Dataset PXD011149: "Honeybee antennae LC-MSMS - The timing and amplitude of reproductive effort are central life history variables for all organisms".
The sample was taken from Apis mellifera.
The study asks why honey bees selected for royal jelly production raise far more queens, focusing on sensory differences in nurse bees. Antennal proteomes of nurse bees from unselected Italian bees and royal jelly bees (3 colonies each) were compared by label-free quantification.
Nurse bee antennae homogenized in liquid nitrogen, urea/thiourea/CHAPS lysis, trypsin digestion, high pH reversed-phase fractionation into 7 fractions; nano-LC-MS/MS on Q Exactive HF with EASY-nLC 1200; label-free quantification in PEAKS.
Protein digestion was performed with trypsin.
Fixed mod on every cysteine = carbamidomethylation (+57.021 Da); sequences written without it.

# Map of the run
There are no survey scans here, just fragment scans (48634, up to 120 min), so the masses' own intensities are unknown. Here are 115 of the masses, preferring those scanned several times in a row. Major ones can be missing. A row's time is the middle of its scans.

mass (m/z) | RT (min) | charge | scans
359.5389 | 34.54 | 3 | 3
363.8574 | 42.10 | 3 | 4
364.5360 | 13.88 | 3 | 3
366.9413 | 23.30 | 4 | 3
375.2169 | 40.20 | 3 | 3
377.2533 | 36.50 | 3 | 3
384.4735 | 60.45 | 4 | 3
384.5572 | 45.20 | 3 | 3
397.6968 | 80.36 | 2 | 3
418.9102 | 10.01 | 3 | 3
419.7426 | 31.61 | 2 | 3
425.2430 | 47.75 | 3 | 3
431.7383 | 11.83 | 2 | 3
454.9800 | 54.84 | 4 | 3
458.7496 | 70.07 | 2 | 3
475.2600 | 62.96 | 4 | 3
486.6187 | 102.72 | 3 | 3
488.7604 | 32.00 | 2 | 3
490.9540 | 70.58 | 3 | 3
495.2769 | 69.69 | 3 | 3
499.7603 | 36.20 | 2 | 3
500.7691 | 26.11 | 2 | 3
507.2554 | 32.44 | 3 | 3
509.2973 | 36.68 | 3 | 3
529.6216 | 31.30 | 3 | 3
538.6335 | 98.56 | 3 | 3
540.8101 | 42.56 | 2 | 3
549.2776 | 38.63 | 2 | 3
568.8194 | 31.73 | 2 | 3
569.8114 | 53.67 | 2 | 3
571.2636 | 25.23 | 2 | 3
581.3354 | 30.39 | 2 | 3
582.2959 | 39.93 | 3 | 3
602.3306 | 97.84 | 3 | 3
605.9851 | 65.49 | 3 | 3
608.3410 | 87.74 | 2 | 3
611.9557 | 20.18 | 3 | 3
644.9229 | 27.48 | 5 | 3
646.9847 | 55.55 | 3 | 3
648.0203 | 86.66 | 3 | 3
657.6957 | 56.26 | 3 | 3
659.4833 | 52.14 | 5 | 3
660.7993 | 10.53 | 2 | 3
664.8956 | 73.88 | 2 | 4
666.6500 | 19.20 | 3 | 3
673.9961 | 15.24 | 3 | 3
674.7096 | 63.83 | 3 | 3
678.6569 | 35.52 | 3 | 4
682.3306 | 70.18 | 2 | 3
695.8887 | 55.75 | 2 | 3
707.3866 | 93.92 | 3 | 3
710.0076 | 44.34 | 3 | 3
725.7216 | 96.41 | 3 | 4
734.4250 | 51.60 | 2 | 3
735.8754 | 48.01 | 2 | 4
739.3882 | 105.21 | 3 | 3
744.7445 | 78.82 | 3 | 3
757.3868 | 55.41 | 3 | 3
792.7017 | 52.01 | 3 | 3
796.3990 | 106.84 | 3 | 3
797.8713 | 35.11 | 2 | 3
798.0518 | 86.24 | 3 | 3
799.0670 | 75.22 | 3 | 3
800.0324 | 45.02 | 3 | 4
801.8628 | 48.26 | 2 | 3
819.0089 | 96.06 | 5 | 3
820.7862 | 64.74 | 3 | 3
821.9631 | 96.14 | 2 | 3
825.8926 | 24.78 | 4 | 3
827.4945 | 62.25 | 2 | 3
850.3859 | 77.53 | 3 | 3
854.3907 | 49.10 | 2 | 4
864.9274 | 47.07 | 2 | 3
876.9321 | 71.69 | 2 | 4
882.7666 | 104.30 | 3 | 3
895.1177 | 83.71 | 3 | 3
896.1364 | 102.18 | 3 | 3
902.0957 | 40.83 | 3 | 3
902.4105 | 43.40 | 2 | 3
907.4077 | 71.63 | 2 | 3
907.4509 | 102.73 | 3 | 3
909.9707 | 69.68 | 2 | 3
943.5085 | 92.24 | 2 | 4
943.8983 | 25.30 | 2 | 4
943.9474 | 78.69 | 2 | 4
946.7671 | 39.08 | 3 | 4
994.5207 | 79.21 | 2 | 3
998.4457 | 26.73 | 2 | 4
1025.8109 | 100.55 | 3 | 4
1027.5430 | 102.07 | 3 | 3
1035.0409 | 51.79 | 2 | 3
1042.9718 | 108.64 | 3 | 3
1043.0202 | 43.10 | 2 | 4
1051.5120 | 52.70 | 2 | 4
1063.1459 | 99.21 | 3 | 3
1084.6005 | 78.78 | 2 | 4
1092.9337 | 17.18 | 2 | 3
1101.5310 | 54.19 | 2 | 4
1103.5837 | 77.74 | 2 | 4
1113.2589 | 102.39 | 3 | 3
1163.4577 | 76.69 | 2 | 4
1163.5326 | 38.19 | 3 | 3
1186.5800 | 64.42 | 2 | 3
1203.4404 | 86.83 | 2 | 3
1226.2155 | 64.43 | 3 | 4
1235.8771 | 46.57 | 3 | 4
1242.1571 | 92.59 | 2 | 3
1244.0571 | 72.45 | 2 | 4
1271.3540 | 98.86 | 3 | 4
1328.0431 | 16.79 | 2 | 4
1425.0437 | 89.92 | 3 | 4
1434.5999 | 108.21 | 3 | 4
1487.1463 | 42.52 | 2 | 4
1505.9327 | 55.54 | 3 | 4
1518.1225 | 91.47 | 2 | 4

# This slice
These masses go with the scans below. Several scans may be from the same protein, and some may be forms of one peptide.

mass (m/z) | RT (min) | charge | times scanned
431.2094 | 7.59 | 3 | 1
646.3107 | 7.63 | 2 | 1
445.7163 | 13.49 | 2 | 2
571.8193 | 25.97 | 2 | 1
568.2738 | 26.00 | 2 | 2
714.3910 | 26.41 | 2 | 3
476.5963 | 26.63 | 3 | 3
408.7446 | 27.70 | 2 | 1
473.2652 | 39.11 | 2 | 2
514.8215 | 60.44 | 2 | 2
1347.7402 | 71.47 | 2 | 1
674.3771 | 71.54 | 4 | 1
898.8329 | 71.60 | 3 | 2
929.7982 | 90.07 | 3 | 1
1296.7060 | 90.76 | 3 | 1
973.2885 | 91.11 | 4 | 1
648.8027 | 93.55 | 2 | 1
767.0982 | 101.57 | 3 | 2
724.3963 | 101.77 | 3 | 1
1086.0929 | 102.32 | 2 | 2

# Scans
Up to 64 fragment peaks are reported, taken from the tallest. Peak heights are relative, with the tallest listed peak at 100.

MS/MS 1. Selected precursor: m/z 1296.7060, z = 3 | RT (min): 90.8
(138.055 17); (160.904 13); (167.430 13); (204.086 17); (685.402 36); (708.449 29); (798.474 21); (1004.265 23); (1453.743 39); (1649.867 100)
Call: DLEGAPLLSAARPAVAPAVAPTVAPVPSAEGVDIPVSNIR 0.60
Fragment ions: y6 685.402 | y7 798.474 | y14 1453.743 | y16 1649.867

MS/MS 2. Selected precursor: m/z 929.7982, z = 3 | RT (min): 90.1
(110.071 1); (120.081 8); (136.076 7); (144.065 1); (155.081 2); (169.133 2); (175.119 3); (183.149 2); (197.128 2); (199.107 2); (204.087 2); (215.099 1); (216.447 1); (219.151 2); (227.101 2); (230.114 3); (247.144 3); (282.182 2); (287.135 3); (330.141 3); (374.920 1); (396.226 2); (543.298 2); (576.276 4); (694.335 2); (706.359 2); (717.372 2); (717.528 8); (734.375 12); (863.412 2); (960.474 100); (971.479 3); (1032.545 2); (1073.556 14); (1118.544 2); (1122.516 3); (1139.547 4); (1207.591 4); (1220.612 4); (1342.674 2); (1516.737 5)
Call: VFSNQPGIQFYTANFLPESNSTGIR 0.90
Fragment ions: immonium F 120.081 | immonium Y 136.076 | internal PG 155.081 | y1 175.119 | internal PE-CO 199.107 | a2 219.151 | internal PE 227.101 | b2 247.144 | internal TAN 287.135 | internal SNQ 330.141 | b5 576.276 | y7 734.375 | y8 863.412 | y9 960.474 | b9 971.479 | y10 1073.556 | b10 1118.544 | y11 1220.612

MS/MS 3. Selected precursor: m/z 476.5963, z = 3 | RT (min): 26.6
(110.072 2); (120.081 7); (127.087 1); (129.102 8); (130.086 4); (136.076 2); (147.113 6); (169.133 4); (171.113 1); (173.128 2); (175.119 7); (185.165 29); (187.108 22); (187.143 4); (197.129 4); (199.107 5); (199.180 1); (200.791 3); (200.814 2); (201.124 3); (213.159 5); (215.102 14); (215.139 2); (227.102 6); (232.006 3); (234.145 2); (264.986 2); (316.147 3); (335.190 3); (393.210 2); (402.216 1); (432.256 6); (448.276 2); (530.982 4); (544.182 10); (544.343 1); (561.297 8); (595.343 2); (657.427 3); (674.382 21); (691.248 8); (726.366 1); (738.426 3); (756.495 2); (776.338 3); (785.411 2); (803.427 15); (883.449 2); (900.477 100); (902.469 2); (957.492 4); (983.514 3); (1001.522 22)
Call: LVDVTPEIEKER 0.99
Fragment ions: internal TP-CO 171.113 | internal VT-CO 173.128 | y1 175.119 | a2 185.165 | internal VD-CO 187.108 | internal TP 199.107 | internal VT 201.124 | b2 213.159 | internal VD 215.102 | internal PE 227.102 | internal DVT 316.147 | y6-H2O++ 393.210 | y6++ 402.216 | y3 432.256 | y4 561.297 | y5 674.382 | internal PEIEKE 726.366 | y6-H2O 785.411 | y6 803.427 | y7-NH3 883.449 | y7 900.477 | y8-H2O 983.514 | y8 1001.522

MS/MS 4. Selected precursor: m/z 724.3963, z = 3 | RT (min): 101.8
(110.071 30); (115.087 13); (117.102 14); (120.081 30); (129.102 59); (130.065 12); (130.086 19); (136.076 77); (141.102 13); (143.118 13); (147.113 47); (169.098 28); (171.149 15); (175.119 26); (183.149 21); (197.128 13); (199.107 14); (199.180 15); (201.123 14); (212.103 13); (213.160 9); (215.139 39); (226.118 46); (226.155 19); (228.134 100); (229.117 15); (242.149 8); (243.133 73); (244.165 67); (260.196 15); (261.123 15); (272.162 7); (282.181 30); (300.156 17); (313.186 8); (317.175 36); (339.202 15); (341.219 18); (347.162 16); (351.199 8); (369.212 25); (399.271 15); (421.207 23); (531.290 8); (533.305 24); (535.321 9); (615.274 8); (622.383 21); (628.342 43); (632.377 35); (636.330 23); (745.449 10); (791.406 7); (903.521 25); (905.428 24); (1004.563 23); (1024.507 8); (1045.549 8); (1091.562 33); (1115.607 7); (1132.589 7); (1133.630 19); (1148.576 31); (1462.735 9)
Call: VQLPALSPTMETGTIVSWLK 0.99
Fragment ions: y1-H2O 129.102 | y1-NH3 130.086 | y1 147.113 | b2 228.134 | y2 260.196 | internal ALS 272.162 | internal LPA 282.181 | internal QLP 339.202 | b3 341.219 | internal PALS 369.212 | y4 533.305 | b6 622.383 | y5 632.377 | y6 745.449 | y8 903.521 | y9 1004.563 | y10-H2O 1115.607 | y10 1133.630 | y13 1462.735

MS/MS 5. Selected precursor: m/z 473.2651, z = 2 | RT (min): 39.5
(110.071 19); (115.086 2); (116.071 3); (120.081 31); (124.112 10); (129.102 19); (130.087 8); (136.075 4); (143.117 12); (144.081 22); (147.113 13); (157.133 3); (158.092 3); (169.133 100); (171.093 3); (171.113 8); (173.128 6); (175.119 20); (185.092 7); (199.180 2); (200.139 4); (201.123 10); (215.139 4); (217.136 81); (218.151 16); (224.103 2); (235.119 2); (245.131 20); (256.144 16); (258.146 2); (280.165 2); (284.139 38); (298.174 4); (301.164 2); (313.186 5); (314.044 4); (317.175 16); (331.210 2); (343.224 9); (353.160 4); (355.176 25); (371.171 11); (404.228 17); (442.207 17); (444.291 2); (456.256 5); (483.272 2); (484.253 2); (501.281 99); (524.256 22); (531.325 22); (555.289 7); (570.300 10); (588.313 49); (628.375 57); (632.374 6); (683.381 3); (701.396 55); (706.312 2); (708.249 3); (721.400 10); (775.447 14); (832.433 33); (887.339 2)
Call: IMISPWAK 0.99
Fragment ions: y1-H2O 129.102 | y1-NH3 130.087 | y1 147.113 | internal SP 185.092 | y2-H2O 200.139 | y2-NH3 201.123 | a2 217.136 | y2 218.151 | b2 245.131 | internal PW-CO 256.144 | internal ISP-H2O 280.165 | internal PW 284.139 | internal ISP 298.174 | internal SPW-H2O 353.160 | internal PWA 355.176 | internal SPW 371.171 | y3 404.228 | internal SPWA 442.207 | y4-H2O 483.272 | y4-NH3 484.253 | y4 501.281 | y5-H2O 570.300 | y5 588.313 | y6-H2O 683.381 | y6 701.396 | y7 832.433

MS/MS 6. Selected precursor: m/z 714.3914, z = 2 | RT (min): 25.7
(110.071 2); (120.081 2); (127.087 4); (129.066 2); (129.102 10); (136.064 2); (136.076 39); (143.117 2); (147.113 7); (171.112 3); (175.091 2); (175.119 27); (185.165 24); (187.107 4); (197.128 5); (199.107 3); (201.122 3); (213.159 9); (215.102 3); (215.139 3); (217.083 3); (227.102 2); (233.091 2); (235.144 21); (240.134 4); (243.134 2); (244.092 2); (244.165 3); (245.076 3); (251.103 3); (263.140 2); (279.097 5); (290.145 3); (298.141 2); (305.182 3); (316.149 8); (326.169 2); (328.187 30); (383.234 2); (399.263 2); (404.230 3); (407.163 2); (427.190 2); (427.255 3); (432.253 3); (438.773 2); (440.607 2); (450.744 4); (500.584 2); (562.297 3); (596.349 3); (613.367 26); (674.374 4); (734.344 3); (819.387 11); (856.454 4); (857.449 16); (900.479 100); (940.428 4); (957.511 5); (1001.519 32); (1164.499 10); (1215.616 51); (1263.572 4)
The same neutral mass as scan 3, at another charge. The peaks in common include scan 3's b2, y1, y3, y5, y7 and y8.
Call: LVDVTPEIEKER 0.99
Fragment ions: internal TP-CO 171.112 | y1 175.119 | a2 185.165 | internal VD-CO 187.107 | internal TP 199.107 | internal VT 201.122 | b2 213.159 | internal VD 215.102 | internal EI-CO 215.139 | internal PE 227.102 | internal EI 243.134 | internal DVT-H2O 298.141 | internal DVT 316.149 | b3 328.187 | b4 427.255 | y3 432.253 | y7++ 450.744 | y5 674.374 | y7 900.479 | y8 1001.519 | y10 1215.616

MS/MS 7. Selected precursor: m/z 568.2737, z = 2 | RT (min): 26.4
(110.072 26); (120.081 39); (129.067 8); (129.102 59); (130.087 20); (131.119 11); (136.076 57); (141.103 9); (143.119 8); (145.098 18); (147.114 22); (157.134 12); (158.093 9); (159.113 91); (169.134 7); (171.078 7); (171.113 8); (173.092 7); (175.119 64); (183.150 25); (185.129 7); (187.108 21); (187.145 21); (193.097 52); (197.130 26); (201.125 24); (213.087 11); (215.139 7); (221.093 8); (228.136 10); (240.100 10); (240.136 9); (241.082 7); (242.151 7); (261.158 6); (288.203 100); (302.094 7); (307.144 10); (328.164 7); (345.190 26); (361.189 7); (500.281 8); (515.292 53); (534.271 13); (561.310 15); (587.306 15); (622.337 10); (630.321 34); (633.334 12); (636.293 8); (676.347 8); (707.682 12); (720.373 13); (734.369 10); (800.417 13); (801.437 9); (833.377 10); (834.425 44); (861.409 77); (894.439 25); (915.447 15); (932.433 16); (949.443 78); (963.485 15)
Call: SVDNSVMDLR 0.99
Fragment ions: y1-NH3 158.093 | a2 159.113 | y1 175.119 | b2 187.108 | y2 288.203 | y4 534.271 | y5 633.334 | y6 720.373 | y7 834.425 | y8 949.443

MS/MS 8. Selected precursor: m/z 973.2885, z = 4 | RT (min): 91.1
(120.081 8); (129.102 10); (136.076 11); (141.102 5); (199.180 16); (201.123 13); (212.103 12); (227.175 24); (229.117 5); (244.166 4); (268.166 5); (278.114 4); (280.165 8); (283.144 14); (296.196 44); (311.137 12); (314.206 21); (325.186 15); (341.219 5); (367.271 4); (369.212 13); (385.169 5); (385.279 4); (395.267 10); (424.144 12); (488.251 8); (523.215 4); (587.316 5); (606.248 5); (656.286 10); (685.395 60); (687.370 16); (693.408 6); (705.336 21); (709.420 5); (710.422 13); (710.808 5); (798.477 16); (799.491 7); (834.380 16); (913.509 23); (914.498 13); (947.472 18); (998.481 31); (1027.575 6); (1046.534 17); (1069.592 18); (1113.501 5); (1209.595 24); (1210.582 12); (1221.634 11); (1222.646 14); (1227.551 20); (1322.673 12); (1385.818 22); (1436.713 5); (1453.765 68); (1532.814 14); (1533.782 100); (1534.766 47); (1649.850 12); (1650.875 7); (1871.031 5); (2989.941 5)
Call: DLEGAPLLSAARPAVAPAVAPTVAPVPSAEGVDIPVSNIR picked at isotope +2 0.60
Fragment ions: a2 201.123 | b2 229.117 | internal PAV 268.166 | internal LLS-H2O 296.196 | internal LLS 314.206 | internal VAPT 369.212 | internal PSAE 385.169 | y6 685.395 | y7 798.477 | y8 913.509 | y10 1069.592 | y14-NH3 1436.713 | y14 1453.765 | b16 1532.814 | b35++ 1650.875 | b20 1871.031

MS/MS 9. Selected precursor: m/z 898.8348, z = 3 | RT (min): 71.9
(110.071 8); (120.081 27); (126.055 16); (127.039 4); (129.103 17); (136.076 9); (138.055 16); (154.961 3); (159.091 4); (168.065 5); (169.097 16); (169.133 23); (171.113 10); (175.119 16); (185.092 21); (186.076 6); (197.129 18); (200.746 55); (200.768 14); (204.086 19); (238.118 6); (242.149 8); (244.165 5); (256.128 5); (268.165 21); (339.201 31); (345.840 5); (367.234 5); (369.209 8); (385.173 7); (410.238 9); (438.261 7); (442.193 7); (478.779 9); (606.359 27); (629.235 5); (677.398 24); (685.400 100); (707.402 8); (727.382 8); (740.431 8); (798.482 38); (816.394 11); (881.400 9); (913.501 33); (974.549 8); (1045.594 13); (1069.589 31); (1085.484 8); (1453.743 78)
Call: PAVAPAVAPTVAPVPSAEGVDIPVSNIR 0.90
Fragment ions: b2 169.097 | internal PV-CO 169.133 | internal AV 171.113 | y1 175.119 | internal PS 185.092 | internal PV 197.129 | internal PSA-H2O 238.118 | internal AVA 242.149 | internal PSA 256.128 | b3 268.165 | b4 339.201 | internal VAPV 367.234 | internal VAPT 369.209 | internal PSAE 385.173 | internal PSAEG 442.193 | b7 606.359 | b8 677.398 | y6 685.400 | y14++ 727.382 | y7 798.482 | y8 913.501 | b11 974.549 | b12 1045.594 | y10 1069.589 | y14 1453.743

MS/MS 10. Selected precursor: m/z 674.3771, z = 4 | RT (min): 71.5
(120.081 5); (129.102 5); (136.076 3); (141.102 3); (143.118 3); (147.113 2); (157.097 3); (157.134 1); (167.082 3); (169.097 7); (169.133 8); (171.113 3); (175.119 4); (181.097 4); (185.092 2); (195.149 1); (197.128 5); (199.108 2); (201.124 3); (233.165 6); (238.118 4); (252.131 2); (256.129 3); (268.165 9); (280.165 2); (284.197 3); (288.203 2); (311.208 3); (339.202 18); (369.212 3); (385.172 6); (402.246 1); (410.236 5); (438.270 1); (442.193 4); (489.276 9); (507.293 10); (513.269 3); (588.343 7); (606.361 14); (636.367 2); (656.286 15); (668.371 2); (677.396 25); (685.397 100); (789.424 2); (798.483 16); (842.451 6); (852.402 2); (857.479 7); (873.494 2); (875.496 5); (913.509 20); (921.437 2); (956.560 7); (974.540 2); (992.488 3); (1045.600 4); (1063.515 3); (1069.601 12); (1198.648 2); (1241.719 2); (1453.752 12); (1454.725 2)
Same neutral mass as scan 9, in a different charge state and at about the same time. The peaks in common include scan 9's b8, b12, y1, y6, y7, y8, y10 and y14.
Call: PAVAPAVAPTVAPVPSAEGVDIPVSNIR 0.99
Fragment ions: internal GV-CO 129.102 | a2 141.102 | internal AV-CO 143.118 | internal GV 157.097 | internal PS-H2O 167.082 | b2 169.097 | internal PV-CO 169.133 | internal AV 171.113 | y1 175.119 | internal PT-H2O 181.097 | internal PS 185.092 | internal PV 197.128 | internal PT 199.108 | internal TV 201.124 | internal PSA-H2O 238.118 | internal PSA 256.129 | b3 268.165 | y2 288.203 | a4 311.208 | b4 339.202 | internal VAPT 369.212 | internal PSAE 385.172 | y3 402.246 | internal PSAEG 442.193 | y4 489.276 | b6 507.293 | y5 588.343 | b7 606.361 | y6-NH3 668.371 | b8 677.396 | y6 685.397 | y7 798.483 | b10-H2O 857.479 | b10 875.496 | y8 913.509 | b11-H2O 956.560 | b12 1045.600 | y10 1069.601 | y11 1198.648 | b14 1241.719 | y14 1453.752

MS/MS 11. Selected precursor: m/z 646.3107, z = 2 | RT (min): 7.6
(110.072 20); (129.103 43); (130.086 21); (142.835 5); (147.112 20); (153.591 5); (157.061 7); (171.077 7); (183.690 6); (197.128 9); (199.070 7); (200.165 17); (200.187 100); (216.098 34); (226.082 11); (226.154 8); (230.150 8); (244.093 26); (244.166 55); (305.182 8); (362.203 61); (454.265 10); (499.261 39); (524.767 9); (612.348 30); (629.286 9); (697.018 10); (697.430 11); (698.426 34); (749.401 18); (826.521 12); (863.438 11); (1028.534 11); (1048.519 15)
Call: NEGQNHLHGGTK 0.99
Fragment ions: immonium H 110.072 | y1-H2O 129.103 | y1-NH3 130.086 | y1 147.112 | a2 216.098 | b2-H2O 226.082 | y2-H2O 230.150 | b2 244.093 | y3 305.182 | y4 362.203 | y5 499.261 | y10++ 524.767 | y6 612.348 | y7 749.401 | y8 863.438 | y10 1048.519

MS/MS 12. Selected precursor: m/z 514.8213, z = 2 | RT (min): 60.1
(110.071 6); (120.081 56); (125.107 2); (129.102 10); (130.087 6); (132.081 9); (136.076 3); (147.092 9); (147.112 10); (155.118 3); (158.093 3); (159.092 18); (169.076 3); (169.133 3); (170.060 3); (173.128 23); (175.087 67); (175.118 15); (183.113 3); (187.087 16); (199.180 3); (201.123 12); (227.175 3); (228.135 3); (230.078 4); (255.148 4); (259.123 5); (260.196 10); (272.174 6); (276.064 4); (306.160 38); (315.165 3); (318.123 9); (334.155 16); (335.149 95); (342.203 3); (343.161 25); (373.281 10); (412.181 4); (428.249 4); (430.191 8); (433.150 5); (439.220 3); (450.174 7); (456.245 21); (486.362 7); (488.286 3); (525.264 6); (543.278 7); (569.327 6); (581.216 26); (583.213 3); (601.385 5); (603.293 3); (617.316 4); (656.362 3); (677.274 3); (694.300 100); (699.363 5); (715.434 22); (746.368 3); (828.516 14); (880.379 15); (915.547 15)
Call: LSINDIIIK 0.99
Fragment ions: y1-H2O 129.102 | y1-NH3 130.087 | y1 147.112 | a2 173.128 | b2-H2O 183.113 | b2 201.123 | y2 260.196 | y3 373.281 | b4 428.249 | y4 486.362 | b5-H2O 525.264 | b5 543.278 | y5 601.385 | b6 656.362 | y6 715.434 | y7 828.516 | y8 915.547
Likely also present: FWLMDCR/2 at m/z 514.23, with y1 175.118 | b2 334.155 | y2 335.149 | y3 450.174 | y4 581.216 | y5 694.300 | y6 880.379

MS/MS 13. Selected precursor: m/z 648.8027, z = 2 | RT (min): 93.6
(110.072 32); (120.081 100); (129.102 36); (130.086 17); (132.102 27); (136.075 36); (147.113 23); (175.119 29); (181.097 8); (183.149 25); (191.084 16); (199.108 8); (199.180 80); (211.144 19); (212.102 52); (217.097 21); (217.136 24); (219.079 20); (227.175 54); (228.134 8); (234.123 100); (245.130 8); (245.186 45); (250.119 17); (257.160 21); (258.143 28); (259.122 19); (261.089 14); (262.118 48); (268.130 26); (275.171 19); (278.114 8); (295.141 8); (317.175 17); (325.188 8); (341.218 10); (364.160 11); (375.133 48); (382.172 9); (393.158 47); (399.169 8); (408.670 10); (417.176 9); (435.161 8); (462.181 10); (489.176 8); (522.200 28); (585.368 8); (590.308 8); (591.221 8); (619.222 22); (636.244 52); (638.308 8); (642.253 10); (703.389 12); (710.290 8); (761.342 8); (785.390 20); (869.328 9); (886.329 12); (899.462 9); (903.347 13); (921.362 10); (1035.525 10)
Call: NFMENPTSMLL 0.99
Fragment ions: immonium F 120.081 | y1 132.102 | y2-H2O 227.175 | a2 234.123 | y2 245.186 | b2 262.118 | internal MEN 375.133 | b3 393.158 | internal PTSM 417.176 | b4 522.200 | b5-NH3 619.222 | b5 636.244

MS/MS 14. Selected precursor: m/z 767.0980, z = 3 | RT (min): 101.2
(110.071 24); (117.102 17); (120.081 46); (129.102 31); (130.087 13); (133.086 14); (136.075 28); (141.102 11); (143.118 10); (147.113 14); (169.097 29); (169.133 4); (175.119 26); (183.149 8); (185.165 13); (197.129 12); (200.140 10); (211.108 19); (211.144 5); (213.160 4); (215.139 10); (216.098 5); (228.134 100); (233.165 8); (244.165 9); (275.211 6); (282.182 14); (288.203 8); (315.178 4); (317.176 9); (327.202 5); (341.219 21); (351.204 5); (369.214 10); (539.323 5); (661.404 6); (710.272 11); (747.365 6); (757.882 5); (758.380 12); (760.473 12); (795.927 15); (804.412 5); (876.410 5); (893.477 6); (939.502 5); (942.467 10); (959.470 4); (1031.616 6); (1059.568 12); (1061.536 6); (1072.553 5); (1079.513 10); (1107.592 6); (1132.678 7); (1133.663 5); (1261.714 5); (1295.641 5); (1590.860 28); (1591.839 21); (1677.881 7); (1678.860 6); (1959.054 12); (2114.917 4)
Compared with scan 4, the neutral mass is about 128.11 Da heavier. The peaks in common include that scan's b2, b3 and y1. Shifted by that mass: that scan's y4 to 661.404 (y5 here), y5 to 760.473 (y6 here), y8 to 1031.616 (y9 here), y9 to 1132.678 (y10 here), y10 to 1261.714 (y11 here).
Call: VQLPALSPTMETGTIVSWLKK 0.99
Fragment ions: y1-H2O 129.102 | y1-NH3 130.087 | y1 147.113 | a2 200.140 | b2-NH3 211.108 | b2 228.134 | y2 275.211 | internal LPA 282.182 | b3 341.219 | internal PALS 369.214 | y5 661.404 | y6 760.473 | y14++ 795.927 | y9 1031.616 | y10 1132.678 | y11 1261.714 | y14 1590.860 | y15 1677.881 | y18 1959.054

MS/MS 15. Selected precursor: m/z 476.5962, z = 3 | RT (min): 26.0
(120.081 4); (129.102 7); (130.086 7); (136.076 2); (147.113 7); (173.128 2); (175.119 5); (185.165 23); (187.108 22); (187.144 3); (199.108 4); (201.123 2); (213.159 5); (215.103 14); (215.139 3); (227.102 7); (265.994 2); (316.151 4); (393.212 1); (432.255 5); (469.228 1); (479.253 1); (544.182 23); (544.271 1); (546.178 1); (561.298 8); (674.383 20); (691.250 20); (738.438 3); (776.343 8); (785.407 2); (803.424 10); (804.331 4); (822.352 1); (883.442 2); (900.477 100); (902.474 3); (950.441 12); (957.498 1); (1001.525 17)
Same precursor as scan 3. The peaks in common include scan 3's b2, y1, y3, y4, y5, y6, y7 and y8.
Call: LVDVTPEIEKER 0.99
Fragment ions: internal VT-CO 173.128 | y1 175.119 | a2 185.165 | internal VD-CO 187.108 | internal TP 199.108 | internal VT 201.123 | b2 213.159 | internal VD 215.103 | internal PE 227.102 | internal DVT 316.151 | y6-H2O++ 393.212 | y3 432.255 | internal PEIE 469.228 | y4-NH3 544.271 | y4 561.298 | y5 674.383 | y6-H2O 785.407 | y6 803.424 | y7-NH3 883.442 | y7 900.477 | y8 1001.525

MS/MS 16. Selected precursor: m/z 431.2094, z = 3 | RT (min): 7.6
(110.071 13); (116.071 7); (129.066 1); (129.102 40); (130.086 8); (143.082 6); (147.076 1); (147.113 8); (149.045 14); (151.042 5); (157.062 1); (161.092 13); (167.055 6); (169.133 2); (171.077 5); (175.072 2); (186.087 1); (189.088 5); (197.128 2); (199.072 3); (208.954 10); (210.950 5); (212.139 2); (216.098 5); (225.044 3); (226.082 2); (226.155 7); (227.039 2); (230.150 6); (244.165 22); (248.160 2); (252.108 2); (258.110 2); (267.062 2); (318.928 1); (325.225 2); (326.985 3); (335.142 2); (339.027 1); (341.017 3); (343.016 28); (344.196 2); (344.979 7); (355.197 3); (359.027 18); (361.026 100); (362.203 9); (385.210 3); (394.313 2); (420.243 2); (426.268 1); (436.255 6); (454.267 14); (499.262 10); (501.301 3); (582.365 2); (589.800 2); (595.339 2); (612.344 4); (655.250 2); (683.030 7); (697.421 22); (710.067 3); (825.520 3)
Same neutral mass as scan 11, in a different charge state and at about the same time. Recurring here: that scan's y1, y4, y5 and y6.
Call: NEGQNHLHGGTK 0.90
Fragment ions: immonium H 110.071 | y2-NH3++ 116.071 | y1-H2O 129.102 | y1-NH3 130.086 | y1 147.113 | a2 216.098 | b2-H2O 226.082 | y2-H2O 230.150 | y2 248.160 | y4-H2O 344.196 | y4 362.203 | y5 499.262 | y6 612.344

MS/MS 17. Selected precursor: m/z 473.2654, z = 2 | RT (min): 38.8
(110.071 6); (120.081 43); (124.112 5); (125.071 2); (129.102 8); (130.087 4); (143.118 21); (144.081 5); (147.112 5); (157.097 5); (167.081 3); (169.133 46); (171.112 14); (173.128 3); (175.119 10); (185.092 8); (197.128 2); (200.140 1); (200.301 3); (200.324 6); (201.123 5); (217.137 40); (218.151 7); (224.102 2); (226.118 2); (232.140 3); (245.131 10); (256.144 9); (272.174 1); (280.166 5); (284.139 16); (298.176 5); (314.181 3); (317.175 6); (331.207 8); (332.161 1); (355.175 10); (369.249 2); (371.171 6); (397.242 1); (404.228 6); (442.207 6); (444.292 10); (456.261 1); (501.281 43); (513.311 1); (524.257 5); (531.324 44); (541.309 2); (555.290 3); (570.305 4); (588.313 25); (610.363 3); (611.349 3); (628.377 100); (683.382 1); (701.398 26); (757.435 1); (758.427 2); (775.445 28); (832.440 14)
Same precursor as scan 5. Shared peaks include that scan's b2, y1, y2, y3, y4, y5, y6 and y7.
Call: IMISPWAK 0.99
Fragment ions: y1-H2O 129.102 | y1-NH3 130.087 | y1 147.112 | y2-H2O 200.140 | y2-NH3 201.123 | a2 217.137 | y2 218.151 | b2 245.131 | internal ISP-H2O 280.166 | internal ISP 298.176 | internal MIS 332.161 | internal PWA 355.175 | internal SPW 371.171 | y3 404.228 | internal SPWA 442.207 | y4 501.281 | y5-H2O 570.305 | y5 588.313 | y6-H2O 683.382 | y6 701.398 | y7 832.440

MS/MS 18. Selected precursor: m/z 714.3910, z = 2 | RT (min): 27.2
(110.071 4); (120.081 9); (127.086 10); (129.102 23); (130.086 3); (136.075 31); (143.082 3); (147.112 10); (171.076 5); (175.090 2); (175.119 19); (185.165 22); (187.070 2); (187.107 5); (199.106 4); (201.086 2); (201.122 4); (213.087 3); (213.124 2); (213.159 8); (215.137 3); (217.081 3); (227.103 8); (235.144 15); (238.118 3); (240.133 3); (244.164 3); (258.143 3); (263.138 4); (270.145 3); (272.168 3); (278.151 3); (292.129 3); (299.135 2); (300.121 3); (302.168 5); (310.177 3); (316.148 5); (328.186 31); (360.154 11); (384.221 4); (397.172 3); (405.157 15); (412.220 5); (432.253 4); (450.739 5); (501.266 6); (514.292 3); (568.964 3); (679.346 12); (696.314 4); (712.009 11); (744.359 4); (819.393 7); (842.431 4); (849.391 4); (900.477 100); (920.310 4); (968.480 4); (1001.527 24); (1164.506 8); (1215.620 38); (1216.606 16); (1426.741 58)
The same neutral mass as scan 3, in a different charge state. Shared peaks include scan 3's b2, y1, y3, y7 and y8.
Call: LVDVTPEIEKER 0.99
Fragment ions: y1 175.119 | a2 185.165 | internal TP 199.106 | internal VT 201.122 | b2 213.159 | internal PE 227.103 | internal EK-H2O 240.133 | internal EK 258.143 | b3-H2O 310.177 | internal DVT 316.148 | b3 328.186 | y3 432.253 | y7++ 450.739 | y8++ 501.266 | y7 900.477 | y8 1001.527 | y10 1215.620

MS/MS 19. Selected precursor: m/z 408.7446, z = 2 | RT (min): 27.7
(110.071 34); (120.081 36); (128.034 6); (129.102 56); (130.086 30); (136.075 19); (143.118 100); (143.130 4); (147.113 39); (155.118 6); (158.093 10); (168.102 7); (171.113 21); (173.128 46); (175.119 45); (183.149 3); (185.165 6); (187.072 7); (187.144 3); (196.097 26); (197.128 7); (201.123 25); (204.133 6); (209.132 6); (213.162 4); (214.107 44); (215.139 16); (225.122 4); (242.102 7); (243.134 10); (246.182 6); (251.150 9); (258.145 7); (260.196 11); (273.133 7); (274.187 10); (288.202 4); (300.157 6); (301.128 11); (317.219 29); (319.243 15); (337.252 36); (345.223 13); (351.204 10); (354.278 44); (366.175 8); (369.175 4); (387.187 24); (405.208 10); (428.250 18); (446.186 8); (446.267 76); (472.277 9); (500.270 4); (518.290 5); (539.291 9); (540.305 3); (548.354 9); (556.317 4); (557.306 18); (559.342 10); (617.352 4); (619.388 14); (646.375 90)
Call: GLSLEGIK 0.90
Fragment ions: y1-H2O 129.102 | y1-NH3 130.086 | a2 143.118 | y1 147.113 | b2 171.113 | b3 258.145 | y2 260.196 | internal LEG 300.157 | y3 317.219 | internal SLEG 387.187 | y4-H2O 428.250 | a5 472.277 | b5 500.270 | y5 559.342 | y6 646.375

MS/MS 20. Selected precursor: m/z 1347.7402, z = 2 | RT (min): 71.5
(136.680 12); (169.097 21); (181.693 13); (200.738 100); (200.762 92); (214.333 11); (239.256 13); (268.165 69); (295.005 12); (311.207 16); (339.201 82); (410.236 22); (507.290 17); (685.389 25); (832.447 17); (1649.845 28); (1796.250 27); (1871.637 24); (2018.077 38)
The same neutral mass as scan 10, in a different charge state and at about the same time. The peaks in common include scan 10's b2, b3, b4, b6 and y6.
Call: PAVAPAVAPTVAPVPSAEGVDIPVSNIR 0.60
Fragment ions: b2 169.097 | b3 268.165 | a4 311.207 | b4 339.201 | b6 507.290 | y6 685.389 | y20 2018.077

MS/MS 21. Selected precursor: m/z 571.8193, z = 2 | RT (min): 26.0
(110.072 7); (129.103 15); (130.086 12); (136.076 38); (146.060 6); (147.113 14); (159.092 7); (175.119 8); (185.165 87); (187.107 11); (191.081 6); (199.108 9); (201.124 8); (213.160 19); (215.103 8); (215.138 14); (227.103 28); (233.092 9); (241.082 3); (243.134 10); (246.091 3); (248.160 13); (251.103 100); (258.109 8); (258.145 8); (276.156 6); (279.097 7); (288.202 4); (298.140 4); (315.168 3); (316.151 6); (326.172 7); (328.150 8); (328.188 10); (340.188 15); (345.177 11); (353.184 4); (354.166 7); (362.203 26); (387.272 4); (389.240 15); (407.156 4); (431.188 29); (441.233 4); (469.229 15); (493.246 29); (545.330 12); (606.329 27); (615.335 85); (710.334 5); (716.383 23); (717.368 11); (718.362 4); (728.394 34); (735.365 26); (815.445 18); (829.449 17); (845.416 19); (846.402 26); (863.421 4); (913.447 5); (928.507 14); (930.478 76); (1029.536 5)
Against scan 15, this peptide measures about 285.14 Da lighter. The peaks in common include that scan's b2. Shifted by that mass: that scan's y3 to 147.113 (y1 here), y4 to 276.156 (y2 here), y5 to 389.240 (y3 here), y7 to 615.335 (y5 here), y8 to 716.383 (y6 here).
Call: LVDVTPEIEK 0.99
Fragment ions: y1-H2O 129.103 | y1-NH3 130.086 | y1 147.113 | a2 185.165 | b2 213.160 | y2-H2O 258.145 | y2 276.156 | internal DVT-H2O 298.140 | internal DVT 316.151 | internal TPE 328.150 | b3 328.188 | internal PEI 340.188 | y3 389.240 | internal TPEI 441.233 | internal PEIE 469.229 | y5 615.335 | y6 716.383 | y7 815.445 | y8-NH3 913.447 | y8 930.478
Likely also present: DYQELMNTK/2 at m/z 571.26, with y2 248.160 | b2 279.097 | y3 362.203 | b3 407.156 | y4 493.246 | y5 606.329

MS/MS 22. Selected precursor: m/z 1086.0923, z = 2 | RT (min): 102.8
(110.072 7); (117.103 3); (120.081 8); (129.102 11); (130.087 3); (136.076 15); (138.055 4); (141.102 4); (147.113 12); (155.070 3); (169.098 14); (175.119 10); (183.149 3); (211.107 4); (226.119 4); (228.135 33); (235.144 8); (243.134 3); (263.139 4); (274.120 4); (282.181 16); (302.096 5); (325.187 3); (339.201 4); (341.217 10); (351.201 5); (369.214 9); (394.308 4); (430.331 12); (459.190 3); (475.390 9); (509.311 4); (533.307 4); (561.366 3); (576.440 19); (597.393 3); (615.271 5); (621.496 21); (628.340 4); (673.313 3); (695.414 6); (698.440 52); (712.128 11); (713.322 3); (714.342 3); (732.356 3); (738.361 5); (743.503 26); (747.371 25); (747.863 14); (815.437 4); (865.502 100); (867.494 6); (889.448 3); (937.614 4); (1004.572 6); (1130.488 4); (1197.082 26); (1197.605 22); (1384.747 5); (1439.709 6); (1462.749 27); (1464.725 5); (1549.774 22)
Same neutral mass as scan 4, in a different charge state. Recurring here: scan 4's b2, b3, y1, y4, y9 and y13.
Call: VQLPALSPTMETGTIVSWLK 0.90
Fragment ions: y1-H2O 129.102 | y1-NH3 130.087 | y1 147.113 | b2-NH3 211.107 | b2 228.135 | b3 341.217 | b5 509.311 | y4 533.307 | y9 1004.572 | y13 1462.749 | y14 1549.774

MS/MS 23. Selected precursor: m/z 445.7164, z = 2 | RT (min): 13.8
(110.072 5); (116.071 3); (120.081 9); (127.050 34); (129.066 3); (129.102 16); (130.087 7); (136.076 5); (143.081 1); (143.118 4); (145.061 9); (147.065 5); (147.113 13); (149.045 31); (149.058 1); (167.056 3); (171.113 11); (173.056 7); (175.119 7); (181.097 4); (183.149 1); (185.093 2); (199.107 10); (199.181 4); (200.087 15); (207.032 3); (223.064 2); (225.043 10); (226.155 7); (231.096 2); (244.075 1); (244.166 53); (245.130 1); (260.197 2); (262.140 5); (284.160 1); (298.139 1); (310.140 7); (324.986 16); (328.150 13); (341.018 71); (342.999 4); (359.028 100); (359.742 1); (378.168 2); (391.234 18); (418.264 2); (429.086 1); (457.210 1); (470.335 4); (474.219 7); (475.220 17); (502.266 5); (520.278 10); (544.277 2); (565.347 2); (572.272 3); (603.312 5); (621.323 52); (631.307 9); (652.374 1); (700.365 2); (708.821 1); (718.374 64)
Call: GDPTEFPK 0.99
Fragment ions: immonium F 120.081 | y1-H2O 129.102 | y1-NH3 130.087 | a2 145.061 | y1 147.113 | b2 173.056 | y2-H2O 226.155 | y2 244.166 | internal PTE-H2O 310.140 | internal PTE 328.150 | internal TEF 378.168 | y3 391.234 | internal PTEF 475.220 | y4-H2O 502.266 | y4 520.278 | internal PTEFP 572.272 | y5-H2O 603.312 | y5 621.323 | y6-H2O 700.365 | y6 718.374

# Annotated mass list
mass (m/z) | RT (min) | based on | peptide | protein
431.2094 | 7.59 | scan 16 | NEGQNHLHGGTK | Aldose 1-epimerase (A0A7M7SS48)
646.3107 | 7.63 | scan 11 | NEGQNHLHGGTK | Aldose 1-epimerase (A0A7M7SS48)
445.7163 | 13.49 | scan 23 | GDPTEFPK | ATP synthase-coupling factor 6, mitochondrial (A0A7M7FZ14)
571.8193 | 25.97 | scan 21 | LVDVTPEIEK | ATP synthase-coupling factor 6, mitochondrial (A0A7M7FZ14)
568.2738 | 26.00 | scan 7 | SVDNSVMDLR | Aldose 1-epimerase (A0A7M7SS48)
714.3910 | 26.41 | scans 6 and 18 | LVDVTPEIEKER | ATP synthase-coupling factor 6, mitochondrial (A0A7M7FZ14)
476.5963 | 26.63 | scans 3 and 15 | LVDVTPEIEKER | ATP synthase-coupling factor 6, mitochondrial (A0A7M7FZ14)
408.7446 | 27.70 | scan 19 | GLSLEGIK | Acetyltransferase component of pyruvate dehydrogenase complex (A0A7M7MQF4)
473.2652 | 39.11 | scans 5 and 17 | IMISPWAK | Acetyltransferase component of pyruvate dehydrogenase complex (A0A7M7MQF4)
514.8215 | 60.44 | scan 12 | LSINDIIIK | Acetyltransferase component of pyruvate dehydrogenase complex (A0A7M7MQF4)
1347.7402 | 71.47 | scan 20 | PAVAPAVAPTVAPVPSAEGVDIPVSNIR (uncertain) | Acetyltransferase component of pyruvate dehydrogenase complex (A0A7M7MQF4), if the peptide is right
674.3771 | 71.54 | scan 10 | PAVAPAVAPTVAPVPSAEGVDIPVSNIR | Acetyltransferase component of pyruvate dehydrogenase complex (A0A7M7MQF4)
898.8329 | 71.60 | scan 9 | PAVAPAVAPTVAPVPSAEGVDIPVSNIR | Acetyltransferase component of pyruvate dehydrogenase complex (A0A7M7MQF4)
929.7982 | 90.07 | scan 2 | VFSNQPGIQFYTANFLPESNSTGIR | Aldose 1-epimerase (A0A7M7SS48)
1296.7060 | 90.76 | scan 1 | DLEGAPLLSAARPAVAPAVAPTVAPVPSAEGVDIPVSNIR (uncertain) | Acetyltransferase component of pyruvate dehydrogenase complex (A0A7M7MQF4), if the peptide is right
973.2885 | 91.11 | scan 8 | DLEGAPLLSAARPAVAPAVAPTVAPVPSAEGVDIPVSNIR picked at isotope +2 (uncertain) | Acetyltransferase component of pyruvate dehydrogenase complex (A0A7M7MQF4), if the peptide is right
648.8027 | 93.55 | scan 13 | NFMENPTSMLL | Acetyltransferase component of pyruvate dehydrogenase complex (A0A7M7MQF4)
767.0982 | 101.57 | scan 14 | VQLPALSPTMETGTIVSWLKK | Acetyltransferase component of pyruvate dehydrogenase complex (A0A7M7MQF4)
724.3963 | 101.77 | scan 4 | VQLPALSPTMETGTIVSWLK | Acetyltransferase component of pyruvate dehydrogenase complex (A0A7M7MQF4)
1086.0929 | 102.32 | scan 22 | VQLPALSPTMETGTIVSWLK | Acetyltransferase component of pyruvate dehydrogenase complex (A0A7M7MQF4)

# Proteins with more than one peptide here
- Scans 2, 7, 11 and 16: 3 peptides of Aldose 1-epimerase (552086, A0A7M7SS48). These scans cover residues 160-171, 279-288 and 337-361 of its 413 residues.
- Scans 3, 6, 15, 18, 21 and 23: 3 peptides of ATP synthase-coupling factor 6, mitochondrial (726120, A0A7M7FZ14). These scans cover residues 52-63 and 78-85 of its 95 residues.
- Scans 4, 5, 9, 10, 12, 13, 14, 17, 19 and 22: 7 peptides of Acetyltransferase component of pyruvate dehydrogenase complex (LOC100576646, A0A7M7MQF4). These scans cover residues 71-91, 212-219, 226-233, 257-284, 330-338 and 493-503 of its 503 residues. Scans 1, 8 and 20 may belong here too.